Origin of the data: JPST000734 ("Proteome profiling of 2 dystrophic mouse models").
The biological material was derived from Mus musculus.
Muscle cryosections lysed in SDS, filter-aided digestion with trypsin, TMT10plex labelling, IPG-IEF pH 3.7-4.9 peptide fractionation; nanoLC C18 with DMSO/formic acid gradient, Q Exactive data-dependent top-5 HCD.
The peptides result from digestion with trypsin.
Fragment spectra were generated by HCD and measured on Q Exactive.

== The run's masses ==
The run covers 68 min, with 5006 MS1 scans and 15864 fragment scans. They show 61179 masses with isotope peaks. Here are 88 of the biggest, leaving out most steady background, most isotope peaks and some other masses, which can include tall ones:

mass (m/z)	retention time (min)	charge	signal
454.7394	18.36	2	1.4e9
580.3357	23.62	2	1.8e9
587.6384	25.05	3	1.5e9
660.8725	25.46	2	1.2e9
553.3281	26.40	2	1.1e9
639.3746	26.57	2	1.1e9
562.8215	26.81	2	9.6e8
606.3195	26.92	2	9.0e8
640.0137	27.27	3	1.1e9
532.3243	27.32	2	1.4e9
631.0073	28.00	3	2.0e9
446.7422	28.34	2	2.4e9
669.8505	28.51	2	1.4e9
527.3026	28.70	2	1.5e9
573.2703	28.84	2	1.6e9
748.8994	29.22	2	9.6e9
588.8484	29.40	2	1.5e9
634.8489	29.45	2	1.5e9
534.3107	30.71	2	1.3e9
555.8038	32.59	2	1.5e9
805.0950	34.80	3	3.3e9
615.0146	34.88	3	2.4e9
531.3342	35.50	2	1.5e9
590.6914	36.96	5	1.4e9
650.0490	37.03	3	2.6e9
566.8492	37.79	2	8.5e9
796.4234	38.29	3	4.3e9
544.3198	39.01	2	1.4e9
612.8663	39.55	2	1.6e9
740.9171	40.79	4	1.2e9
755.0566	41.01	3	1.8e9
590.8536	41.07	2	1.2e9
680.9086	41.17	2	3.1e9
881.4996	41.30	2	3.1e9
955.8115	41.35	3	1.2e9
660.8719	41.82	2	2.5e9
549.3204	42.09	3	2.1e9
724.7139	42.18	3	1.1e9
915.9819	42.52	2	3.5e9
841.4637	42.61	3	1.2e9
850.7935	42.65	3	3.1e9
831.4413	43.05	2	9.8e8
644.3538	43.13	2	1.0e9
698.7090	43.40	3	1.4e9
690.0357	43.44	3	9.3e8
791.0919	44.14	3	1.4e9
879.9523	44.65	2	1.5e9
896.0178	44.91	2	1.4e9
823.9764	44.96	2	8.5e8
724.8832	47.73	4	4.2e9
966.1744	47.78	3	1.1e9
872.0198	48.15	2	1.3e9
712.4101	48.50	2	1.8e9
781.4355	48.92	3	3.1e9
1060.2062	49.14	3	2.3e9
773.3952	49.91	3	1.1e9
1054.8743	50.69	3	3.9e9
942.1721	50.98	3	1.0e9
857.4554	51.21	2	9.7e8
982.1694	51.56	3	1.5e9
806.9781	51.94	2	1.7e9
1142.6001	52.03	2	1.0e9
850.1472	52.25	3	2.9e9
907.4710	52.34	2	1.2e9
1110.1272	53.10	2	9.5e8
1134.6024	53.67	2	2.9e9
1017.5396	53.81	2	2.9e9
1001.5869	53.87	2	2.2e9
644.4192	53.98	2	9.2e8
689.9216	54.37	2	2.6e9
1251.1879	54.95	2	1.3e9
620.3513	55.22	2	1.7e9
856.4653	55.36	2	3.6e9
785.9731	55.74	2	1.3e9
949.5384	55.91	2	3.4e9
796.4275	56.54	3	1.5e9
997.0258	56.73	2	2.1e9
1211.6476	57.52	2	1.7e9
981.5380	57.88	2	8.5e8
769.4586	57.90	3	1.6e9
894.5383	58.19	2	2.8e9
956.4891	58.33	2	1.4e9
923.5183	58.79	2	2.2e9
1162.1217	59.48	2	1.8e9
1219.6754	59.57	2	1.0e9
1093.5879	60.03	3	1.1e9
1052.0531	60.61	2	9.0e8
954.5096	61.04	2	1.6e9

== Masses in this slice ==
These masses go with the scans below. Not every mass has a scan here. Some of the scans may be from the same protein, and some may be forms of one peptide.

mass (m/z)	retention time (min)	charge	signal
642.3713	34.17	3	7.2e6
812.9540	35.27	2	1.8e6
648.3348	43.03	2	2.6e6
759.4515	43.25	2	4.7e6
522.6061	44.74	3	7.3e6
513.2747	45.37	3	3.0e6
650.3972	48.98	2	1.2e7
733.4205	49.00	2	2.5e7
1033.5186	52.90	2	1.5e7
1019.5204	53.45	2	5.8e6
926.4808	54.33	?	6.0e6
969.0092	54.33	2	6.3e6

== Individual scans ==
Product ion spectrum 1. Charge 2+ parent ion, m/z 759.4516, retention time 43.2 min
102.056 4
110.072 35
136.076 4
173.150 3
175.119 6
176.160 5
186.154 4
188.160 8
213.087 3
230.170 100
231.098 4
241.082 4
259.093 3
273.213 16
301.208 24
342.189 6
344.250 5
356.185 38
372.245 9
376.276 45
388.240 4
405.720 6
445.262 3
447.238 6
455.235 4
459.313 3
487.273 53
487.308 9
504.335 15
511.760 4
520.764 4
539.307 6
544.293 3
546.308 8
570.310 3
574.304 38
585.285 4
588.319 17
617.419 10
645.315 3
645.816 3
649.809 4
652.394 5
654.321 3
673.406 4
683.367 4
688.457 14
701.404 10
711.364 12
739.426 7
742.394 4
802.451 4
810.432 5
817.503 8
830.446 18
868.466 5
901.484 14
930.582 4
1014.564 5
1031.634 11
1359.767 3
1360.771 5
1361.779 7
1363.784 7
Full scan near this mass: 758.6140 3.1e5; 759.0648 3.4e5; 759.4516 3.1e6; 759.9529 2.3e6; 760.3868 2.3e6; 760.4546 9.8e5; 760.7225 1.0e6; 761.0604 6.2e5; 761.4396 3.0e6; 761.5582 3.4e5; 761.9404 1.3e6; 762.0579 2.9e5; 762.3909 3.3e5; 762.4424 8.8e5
Fragment assignments: 102.056 = imm. E, 230.170 = whole tag, 273.213 = a1, 301.208 = b1, 344.250 = a2, 372.245 = b2, 376.276 = y1, 487.273 = b3, 487.308 = y2-NH3, 504.335 = y2, 570.310 = b4-H2O, 588.319 = b4, 617.419 = y3, 673.406 = a5, 688.457 = y4, 701.404 = b5, 802.451 = a6, 817.503 = y5, 830.446 = b6, 901.484 = b7, 930.582 = y6, 1014.564 = b8, 1031.634 = y7
Peptide call: (tmt)-AADTIEALQK(tmt)
Match probability: 99%
Source protein: Phospholipid-transporting ATPase IH (Atp11a, P98197)

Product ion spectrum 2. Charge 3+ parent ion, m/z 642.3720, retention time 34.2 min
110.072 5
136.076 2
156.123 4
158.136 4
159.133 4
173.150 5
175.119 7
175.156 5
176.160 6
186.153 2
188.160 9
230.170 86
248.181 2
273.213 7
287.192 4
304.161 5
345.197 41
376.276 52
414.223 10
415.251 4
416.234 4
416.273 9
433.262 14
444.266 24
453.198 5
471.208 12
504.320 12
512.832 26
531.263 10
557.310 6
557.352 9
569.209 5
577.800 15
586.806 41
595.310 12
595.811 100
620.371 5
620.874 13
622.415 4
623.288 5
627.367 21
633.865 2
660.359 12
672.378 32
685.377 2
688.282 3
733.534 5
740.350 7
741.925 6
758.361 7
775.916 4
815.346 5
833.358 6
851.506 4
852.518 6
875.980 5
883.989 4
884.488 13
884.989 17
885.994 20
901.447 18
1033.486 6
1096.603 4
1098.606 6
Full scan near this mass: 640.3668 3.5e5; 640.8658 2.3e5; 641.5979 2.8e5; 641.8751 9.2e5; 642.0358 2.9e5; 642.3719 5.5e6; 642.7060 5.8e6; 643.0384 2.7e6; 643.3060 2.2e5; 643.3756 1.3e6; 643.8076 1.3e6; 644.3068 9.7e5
Fragment assignments: 136.076 = imm. Y, 230.170 = whole tag, 345.197 = b1, 376.276 = y1, 416.273 = a2, 444.266 = b2, 504.320 = y4-NH3 2+, 512.832 = y4 2+, 557.352 = b3, 627.367 = y7 2+, 672.378 = b4, 733.534 = y2, 901.447 = b7
Peptide call: (tmt)-DVIDGGDQYK(tmt)K(tmt)
Match probability: 99%
Source protein: Mitochondrial ribonuclease P catalytic subunit (Prorp, Q8JZY4)

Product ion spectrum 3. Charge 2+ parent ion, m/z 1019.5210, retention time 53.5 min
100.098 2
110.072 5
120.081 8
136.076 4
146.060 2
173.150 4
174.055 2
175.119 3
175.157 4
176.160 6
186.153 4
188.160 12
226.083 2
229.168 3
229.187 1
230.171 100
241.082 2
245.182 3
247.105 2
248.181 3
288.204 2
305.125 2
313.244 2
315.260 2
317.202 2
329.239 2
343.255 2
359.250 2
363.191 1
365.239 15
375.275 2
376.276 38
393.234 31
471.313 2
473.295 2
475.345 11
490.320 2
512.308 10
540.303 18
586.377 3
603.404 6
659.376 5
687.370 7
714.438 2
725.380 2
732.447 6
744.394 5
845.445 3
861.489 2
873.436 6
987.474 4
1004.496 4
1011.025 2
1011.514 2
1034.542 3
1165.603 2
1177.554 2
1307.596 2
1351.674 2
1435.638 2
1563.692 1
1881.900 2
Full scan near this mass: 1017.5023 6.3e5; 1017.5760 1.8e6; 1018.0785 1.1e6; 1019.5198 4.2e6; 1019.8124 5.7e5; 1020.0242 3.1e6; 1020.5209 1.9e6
Fragment assignments: 120.081 = imm. F, 136.076 = imm. Y, 230.171 = whole tag, 305.125 = int. NW(kyn), 359.250 = y1-NH3, 365.239 = a1, 376.276 = y1, 393.234 = b1, 475.345 = y2, 512.308 = a2, 540.303 = b2, 586.377 = y3-NH3, 603.404 = y3, 659.376 = a3, 687.370 = b3, 714.438 = y4-H2O, 732.447 = y4, 744.394 = b4, 845.445 = a5, 861.489 = y5, 873.436 = b5, 987.474 = b6, 1034.542 = y6-NH3, 1165.603 = y7, 1177.554 = b7, 1351.674 = y9, 1435.638 = b9, 1563.692 = b10
Peptide call: (tmt)-YFFGENW(kyn)EEQVK(tmt)
Match probability: 90%
Source protein: Heme oxygenase 2 (Hmox2, O70252)

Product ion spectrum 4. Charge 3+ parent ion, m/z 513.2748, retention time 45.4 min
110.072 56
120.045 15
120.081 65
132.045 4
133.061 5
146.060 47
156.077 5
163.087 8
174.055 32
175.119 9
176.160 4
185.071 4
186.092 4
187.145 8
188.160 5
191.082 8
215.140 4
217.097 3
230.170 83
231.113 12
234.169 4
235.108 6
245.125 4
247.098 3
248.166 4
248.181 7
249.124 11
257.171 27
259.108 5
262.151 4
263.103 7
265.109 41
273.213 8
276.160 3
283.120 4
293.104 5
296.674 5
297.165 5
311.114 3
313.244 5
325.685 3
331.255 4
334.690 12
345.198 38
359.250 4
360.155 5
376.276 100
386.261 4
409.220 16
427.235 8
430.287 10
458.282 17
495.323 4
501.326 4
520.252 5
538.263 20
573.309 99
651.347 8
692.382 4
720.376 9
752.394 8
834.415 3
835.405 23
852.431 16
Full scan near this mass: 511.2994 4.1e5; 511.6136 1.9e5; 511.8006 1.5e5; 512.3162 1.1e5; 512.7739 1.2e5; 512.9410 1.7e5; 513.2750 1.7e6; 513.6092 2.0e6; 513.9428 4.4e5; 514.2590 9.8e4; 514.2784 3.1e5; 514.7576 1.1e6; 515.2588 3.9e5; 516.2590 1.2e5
Fragment assignments: 110.072 = imm. H, 120.081 = imm. F, 230.170 = whole tag, 235.108 = int. DF-CO, 257.171 = y2 2+, 263.103 = int. DF, 345.198 = b1, 359.250 = y1-NH3, 376.276 = y1, 430.287 = a2, 458.282 = b2, 495.323 = y2-H2O, 573.309 = b3, 692.382 = a4, 720.376 = b4, 835.405 = b5
Peptide call: (tmt)-DLDFDW(kyn)HK(tmt)
Match probability: 90%
Source protein: Dystonin (Dst, Q91ZU6)

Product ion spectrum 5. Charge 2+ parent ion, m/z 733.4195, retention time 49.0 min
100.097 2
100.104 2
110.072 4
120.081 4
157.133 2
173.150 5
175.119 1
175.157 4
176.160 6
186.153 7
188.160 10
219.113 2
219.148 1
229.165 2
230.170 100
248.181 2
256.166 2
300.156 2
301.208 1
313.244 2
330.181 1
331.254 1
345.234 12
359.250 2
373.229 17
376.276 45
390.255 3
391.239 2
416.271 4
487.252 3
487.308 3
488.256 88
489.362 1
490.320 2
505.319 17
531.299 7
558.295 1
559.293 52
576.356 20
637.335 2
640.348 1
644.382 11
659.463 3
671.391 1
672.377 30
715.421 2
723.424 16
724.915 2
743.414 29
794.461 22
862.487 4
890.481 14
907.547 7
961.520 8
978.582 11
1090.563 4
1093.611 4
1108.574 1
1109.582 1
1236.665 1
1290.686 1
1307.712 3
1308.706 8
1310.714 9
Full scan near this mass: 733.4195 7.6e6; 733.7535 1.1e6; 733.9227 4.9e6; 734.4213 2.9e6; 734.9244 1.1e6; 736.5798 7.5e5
Fragment assignments: 120.081 = imm. F, 219.113 = int. AF, 230.170 = whole tag, 256.166 = int. AIA, 300.156 = int. DAI, 345.234 = a1, 359.250 = y1-NH3, 373.229 = b1, 376.276 = y1, 487.308 = y2-H2O, 488.256 = b2, 505.319 = y2, 531.299 = a3, 559.293 = b3, 576.356 = y3, 644.382 = a4, 672.377 = b4, 715.421 = a5, 723.424 = y4, 743.414 = b5, 794.461 = y5, 862.487 = a6, 890.481 = b6, 907.547 = y6, 961.520 = b7, 978.582 = y7, 1090.563 = b8, 1093.611 = y8
Peptide call: (tmt)-E(me)DAIAFAEK(tmt)
Match probability: 90%
Source protein: NADH dehydrogenase [ubiquinone] iron-sulfur protein 4, mitochondrial (Ndufs4, Q9CXZ1)

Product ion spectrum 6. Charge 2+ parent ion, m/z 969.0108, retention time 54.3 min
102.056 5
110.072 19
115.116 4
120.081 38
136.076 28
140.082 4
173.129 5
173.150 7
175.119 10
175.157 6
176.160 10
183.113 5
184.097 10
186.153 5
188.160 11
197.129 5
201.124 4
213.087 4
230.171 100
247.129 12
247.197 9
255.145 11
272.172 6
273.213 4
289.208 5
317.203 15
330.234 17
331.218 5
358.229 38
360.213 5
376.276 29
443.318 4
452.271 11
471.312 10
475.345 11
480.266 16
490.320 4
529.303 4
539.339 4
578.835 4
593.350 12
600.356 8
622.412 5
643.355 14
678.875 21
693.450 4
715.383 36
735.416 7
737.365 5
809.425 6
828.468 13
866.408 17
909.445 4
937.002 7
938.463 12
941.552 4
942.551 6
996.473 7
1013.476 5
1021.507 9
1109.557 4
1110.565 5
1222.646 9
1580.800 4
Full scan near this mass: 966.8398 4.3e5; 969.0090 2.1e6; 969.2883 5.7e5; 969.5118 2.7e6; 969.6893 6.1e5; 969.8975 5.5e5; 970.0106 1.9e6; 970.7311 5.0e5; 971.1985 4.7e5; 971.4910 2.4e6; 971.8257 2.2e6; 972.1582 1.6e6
Fragment assignments: 102.056 = imm. E, 136.076 = imm. Y, 175.119 = y1, 230.171 = whole tag, 255.145 = y2-NH3, 272.172 = y2, 330.234 = a1, 358.229 = b1, 443.318 = a2, 471.312 = b2, 600.356 = b3, 715.383 = b4, 828.468 = b5, 909.445 = y9, 941.552 = b6, 996.473 = y10, 1109.557 = y11, 1110.565 = y11 M+1, 1222.646 = y12
Peptide call: (tmt)-QLEDIISTYGSAASPR
Match probability: 99%
Source protein: Beta-taxilin (Txlnb, Q8VBT1)

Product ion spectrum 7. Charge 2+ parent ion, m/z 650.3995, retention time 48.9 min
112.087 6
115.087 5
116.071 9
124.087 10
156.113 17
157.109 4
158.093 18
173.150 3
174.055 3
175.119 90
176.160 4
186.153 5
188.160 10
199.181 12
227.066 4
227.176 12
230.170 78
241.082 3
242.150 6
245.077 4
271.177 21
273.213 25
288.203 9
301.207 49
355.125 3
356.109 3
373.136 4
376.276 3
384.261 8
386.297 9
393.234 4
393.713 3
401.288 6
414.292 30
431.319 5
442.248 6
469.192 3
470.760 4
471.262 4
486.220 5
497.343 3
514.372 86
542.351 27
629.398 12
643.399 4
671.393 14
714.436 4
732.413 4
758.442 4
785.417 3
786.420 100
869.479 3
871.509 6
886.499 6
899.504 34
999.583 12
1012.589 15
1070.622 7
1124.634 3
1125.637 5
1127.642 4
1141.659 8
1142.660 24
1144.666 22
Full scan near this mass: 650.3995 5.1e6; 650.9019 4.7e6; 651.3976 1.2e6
Fragment assignments: 112.087 = imm. R-NH3, 157.109 = y1-H2O, 158.093 = y1-NH3, 175.119 = y1, 199.181 = int. IL-CO, 227.066 = int. ED-H2O, 227.176 = int. IL, 230.170 = whole tag, 242.150 = int. LQ, 245.077 = int. ED, 271.177 = y2-NH3, 273.213 = a1, 288.203 = y2, 301.207 = b1, 355.125 = int. QED-H2O, 373.136 = int. QED, 384.261 = y3-NH3, 386.297 = a2, 401.288 = y3, 414.292 = b2, 486.220 = int. LQED, 497.343 = y4-NH3, 514.372 = y4, 542.351 = b3, 629.398 = y5, 643.399 = a4, 671.393 = b4, 758.442 = y6, 786.420 = b5, 869.479 = y7-NH3, 871.509 = a6, 886.499 = y7, 899.504 = b6, 999.583 = y8, 1012.589 = b7
Peptide call: (tmt)-ALQEDILLR
Match probability: 99%
Source protein: Dystonin (Dst, Q91ZU6)

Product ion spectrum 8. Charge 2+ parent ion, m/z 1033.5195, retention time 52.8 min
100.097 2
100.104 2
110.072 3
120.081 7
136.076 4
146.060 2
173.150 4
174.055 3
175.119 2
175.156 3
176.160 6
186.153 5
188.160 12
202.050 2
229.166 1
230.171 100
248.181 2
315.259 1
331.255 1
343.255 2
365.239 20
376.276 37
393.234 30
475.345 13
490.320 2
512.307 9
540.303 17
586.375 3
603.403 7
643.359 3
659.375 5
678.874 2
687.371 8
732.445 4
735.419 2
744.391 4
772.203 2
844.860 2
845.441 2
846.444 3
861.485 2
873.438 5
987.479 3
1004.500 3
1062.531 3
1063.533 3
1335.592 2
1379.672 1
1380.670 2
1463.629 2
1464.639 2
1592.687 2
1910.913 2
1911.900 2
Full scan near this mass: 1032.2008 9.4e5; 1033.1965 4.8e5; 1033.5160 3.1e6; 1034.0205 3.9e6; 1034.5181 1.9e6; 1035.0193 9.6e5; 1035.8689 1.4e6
Relative to scan 3, this peptide measures about 28.00 Da heavier. Shared peaks include that scan's b4, b5, b6, y1, y2, y3, y4 and y5. Shifted by that mass: that scan's b9 to 1463.629, y9 to 1379.672.
Fragment assignments: 120.081 = imm. F, 136.076 = imm. Y, 230.171 = whole tag, 365.239 = a1, 376.276 = y1, 393.234 = b1, 475.345 = y2, 512.307 = a2, 540.303 = b2, 586.375 = y3-NH3, 603.403 = y3, 659.375 = a3, 687.371 = b3, 732.445 = y4, 744.391 = b4, 845.441 = a5, 861.485 = y5, 873.438 = b5, 987.479 = b6, 1062.531 = y6-NH3, 1063.533 = y6-NH3 M+1, 1379.672 = y9, 1380.670 = y9 M+1, 1463.629 = b9, 1464.639 = b9 M+1
Peptide call: (tmt)-YFFGENW(diox)EEQVK(tmt)
Match probability: 90%
Source protein: Heme oxygenase 2 (Hmox2, O70252)

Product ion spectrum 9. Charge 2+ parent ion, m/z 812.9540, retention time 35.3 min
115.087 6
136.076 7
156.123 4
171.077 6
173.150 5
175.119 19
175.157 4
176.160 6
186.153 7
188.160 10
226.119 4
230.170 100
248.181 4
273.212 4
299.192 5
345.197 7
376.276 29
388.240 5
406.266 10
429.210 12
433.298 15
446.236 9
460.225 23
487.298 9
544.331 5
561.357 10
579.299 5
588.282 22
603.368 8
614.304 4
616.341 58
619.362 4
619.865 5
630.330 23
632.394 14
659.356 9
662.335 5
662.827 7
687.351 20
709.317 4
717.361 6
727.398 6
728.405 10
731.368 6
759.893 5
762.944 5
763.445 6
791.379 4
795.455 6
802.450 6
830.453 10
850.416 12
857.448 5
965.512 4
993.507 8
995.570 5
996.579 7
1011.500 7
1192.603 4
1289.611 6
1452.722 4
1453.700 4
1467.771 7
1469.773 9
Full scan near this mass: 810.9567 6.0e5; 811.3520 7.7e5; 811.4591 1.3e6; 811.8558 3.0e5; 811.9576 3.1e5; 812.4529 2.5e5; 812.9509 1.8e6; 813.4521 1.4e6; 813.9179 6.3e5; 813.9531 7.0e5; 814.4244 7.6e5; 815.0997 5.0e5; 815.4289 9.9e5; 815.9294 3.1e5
Fragment assignments: 136.076 = imm. Y, 230.170 = whole tag, 376.276 = y1, 433.298 = y2, 544.331 = y3-NH3, 561.357 = y3, 630.330 = b3, 632.394 = y4, 717.361 = b4, 795.455 = y5, 802.450 = a5, 830.453 = b5, 965.512 = a6, 993.507 = b6, 995.570 = y7, 1192.603 = b8
Peptide call: (tmt)-GK(succ)DSLYAQGK(tmt)
Match probability: 85%
Source protein: Large ribosomal subunit protein eL42 (Rpl36a, P83882)

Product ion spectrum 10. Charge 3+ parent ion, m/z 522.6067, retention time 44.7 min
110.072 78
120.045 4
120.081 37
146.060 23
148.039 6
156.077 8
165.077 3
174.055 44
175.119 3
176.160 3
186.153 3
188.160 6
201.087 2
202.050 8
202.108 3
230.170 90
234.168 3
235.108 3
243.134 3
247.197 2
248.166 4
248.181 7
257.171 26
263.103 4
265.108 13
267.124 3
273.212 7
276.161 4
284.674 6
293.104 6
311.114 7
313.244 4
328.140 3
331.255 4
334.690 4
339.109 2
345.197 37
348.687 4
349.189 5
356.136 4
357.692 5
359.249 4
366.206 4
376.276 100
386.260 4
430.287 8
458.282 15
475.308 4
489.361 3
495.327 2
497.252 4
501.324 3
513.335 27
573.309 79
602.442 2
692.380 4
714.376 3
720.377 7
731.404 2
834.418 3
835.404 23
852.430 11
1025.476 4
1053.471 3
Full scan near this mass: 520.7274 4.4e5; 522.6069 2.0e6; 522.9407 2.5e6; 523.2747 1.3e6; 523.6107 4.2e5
Compared with scan 4, this peptide measures about 28.00 Da heavier. The peaks in common include that scan's b1, b2, b3, b4, b5, y1 and y2 2+.
Fragment assignments: 110.072 = imm. H, 120.081 = imm. F, 230.170 = whole tag, 235.108 = int. DF-CO, 257.171 = y2 2+, 263.103 = int. DF, 328.140 = int. W(diox)H-CO, 345.197 = b1, 356.136 = int. W(diox)H, 357.692 = y3-NH3 2+, 359.249 = y1-NH3, 366.206 = y3 2+, 376.276 = y1, 430.287 = a2, 458.282 = b2, 495.327 = y2-H2O, 497.252 = y5 2+, 513.335 = y2, 573.309 = b3, 692.380 = a4, 714.376 = y3-NH3, 720.377 = b4, 731.404 = y3, 835.404 = b5, 1025.476 = a6, 1053.471 = b6
Peptide call: (tmt)-DLDFDW(diox)HK(tmt)
Match probability: 90%
Source protein: Dystonin (Dst, Q91ZU6)

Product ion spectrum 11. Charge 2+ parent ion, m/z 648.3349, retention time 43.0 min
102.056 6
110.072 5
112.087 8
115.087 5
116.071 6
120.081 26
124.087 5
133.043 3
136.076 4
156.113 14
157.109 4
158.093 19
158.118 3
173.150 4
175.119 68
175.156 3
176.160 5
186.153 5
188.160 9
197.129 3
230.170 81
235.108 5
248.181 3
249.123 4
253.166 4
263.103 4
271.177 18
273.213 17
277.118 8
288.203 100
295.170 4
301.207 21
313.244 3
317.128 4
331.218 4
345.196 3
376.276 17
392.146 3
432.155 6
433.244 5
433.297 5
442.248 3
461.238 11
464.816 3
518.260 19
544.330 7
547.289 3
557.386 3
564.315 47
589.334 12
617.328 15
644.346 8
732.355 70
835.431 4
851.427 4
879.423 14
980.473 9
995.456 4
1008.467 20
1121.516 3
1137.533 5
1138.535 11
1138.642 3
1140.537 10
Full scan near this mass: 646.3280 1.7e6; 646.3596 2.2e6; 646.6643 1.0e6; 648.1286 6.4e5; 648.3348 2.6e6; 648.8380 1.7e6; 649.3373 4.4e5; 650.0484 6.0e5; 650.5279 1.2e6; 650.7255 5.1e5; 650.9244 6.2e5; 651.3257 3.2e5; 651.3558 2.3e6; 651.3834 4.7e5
Fragment assignments: 102.056 = imm. E, 112.087 = imm. R-NH3, 120.081 = imm. F, 133.043 = imm. C(cam), 157.109 = y1-H2O, 158.093 = y1-NH3, 175.119 = y1, 230.170 = whole tag, 235.108 = int. DF-CO, 249.123 = int. FE-CO, 263.103 = int. DF, 271.177 = y2-NH3, 273.213 = a1, 277.118 = int. FE, 288.203 = y2, 301.207 = b1, 317.128 = int. C(cam)GV, 392.146 = int. DFE, 432.155 = int. C(cam)GVD, 433.244 = a2, 461.238 = b2, 518.260 = b3, 547.289 = y4-NH3, 564.315 = y4, 589.334 = a4, 617.328 = b4, 732.355 = b5, 835.431 = y7, 851.427 = a6, 879.423 = b6, 980.473 = a7, 995.456 = y8, 1008.467 = b7
Peptide call: (tmt)-AC(cam)GVDFEIR
Match probability: 99%
Source protein: Beta-arrestin-2 (Arrb2, Q91YI4)

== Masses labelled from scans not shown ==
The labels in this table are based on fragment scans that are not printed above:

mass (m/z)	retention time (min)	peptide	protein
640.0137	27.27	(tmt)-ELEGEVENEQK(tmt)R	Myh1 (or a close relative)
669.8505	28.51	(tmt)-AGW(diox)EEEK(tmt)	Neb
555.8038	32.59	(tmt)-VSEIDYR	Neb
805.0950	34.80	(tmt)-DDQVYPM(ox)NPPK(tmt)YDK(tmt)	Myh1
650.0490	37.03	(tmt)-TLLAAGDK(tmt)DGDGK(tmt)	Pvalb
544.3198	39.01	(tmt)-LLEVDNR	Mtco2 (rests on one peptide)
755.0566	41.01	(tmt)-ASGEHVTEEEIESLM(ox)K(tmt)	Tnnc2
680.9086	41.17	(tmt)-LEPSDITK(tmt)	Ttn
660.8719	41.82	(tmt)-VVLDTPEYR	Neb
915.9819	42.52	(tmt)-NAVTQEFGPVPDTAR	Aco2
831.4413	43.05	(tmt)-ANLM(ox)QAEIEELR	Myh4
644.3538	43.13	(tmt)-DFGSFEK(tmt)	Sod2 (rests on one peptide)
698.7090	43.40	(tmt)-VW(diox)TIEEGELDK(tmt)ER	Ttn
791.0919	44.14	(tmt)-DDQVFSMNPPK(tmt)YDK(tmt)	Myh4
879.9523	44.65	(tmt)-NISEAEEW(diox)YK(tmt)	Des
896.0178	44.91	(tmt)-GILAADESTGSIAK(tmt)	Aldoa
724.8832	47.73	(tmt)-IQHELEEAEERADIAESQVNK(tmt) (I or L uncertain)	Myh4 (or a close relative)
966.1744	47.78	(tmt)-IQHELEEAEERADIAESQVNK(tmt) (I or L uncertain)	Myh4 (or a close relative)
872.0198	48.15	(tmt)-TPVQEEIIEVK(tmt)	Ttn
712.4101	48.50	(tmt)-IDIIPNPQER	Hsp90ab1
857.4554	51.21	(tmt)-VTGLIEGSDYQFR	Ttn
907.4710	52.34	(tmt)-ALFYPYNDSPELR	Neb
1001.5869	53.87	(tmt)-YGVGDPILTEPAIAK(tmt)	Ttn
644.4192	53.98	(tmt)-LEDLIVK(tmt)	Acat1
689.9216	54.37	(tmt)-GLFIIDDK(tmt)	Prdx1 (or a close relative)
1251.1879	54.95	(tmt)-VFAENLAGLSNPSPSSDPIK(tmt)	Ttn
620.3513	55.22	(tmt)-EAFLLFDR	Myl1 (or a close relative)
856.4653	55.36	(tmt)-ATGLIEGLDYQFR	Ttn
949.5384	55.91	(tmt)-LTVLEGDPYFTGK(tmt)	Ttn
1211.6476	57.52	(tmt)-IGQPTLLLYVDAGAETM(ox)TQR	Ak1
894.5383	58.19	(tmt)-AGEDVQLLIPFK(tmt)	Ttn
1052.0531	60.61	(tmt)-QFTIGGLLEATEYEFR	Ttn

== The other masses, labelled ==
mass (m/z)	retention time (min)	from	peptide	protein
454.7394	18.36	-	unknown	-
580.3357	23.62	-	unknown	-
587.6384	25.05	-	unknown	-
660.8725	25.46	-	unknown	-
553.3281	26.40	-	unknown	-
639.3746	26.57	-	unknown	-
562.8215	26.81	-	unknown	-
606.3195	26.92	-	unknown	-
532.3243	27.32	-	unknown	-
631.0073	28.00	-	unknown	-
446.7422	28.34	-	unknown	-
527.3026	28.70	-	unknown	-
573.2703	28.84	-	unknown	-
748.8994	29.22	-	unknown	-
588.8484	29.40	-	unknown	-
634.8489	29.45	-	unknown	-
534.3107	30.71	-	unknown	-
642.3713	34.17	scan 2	(tmt)-DVIDGGDQYK(tmt)K(tmt)	Prorp
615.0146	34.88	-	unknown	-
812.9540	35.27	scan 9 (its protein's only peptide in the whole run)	(tmt)-GK(succ)DSLYAQGK(tmt)	Rpl36a (rests on one peptide)
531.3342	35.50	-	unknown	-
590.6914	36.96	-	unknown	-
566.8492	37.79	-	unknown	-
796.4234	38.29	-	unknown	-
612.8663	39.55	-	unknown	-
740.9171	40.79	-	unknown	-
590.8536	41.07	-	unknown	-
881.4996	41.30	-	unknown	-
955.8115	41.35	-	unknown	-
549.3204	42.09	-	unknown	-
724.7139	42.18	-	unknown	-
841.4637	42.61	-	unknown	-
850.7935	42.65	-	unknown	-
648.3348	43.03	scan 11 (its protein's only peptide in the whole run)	(tmt)-AC(cam)GVDFEIR	Arrb2 (rests on one peptide)
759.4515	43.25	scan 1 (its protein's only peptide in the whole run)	(tmt)-AADTIEALQK(tmt)	Atp11a (rests on one peptide)
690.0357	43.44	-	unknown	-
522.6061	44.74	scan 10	(tmt)-DLDFDW(diox)HK(tmt)	Dst
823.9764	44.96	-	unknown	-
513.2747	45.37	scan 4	(tmt)-DLDFDW(kyn)HK(tmt)	Dst
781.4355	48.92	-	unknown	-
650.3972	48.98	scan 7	(tmt)-ALQEDILLR	Dst
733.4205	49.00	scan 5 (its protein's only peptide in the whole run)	(tmt)-E(me)DAIAFAEK(tmt)	Ndufs4 (rests on one peptide)
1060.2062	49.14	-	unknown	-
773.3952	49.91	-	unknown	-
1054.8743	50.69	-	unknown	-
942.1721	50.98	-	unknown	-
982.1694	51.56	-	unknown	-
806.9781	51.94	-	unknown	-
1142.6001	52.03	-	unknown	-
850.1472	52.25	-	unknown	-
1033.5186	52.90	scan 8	(tmt)-YFFGENW(diox)EEQVK(tmt)	Hmox2
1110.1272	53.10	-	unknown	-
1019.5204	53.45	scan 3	(tmt)-YFFGENW(kyn)EEQVK(tmt)	Hmox2
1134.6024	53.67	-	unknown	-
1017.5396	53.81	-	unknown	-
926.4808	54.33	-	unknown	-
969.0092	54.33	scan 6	(tmt)-QLEDIISTYGSAASPR	Txlnb
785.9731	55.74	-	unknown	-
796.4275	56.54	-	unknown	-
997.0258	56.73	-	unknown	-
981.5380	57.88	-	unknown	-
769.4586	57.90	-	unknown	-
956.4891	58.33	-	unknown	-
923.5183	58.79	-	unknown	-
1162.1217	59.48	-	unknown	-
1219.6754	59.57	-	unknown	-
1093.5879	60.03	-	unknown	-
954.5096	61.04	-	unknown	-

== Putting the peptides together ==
- Scans 4, 7 and 10: 2 peptides of Dystonin (Dst, Q91ZU6). These scans cover residues 1253-1260 and 5477-5485 of its 7393 residues.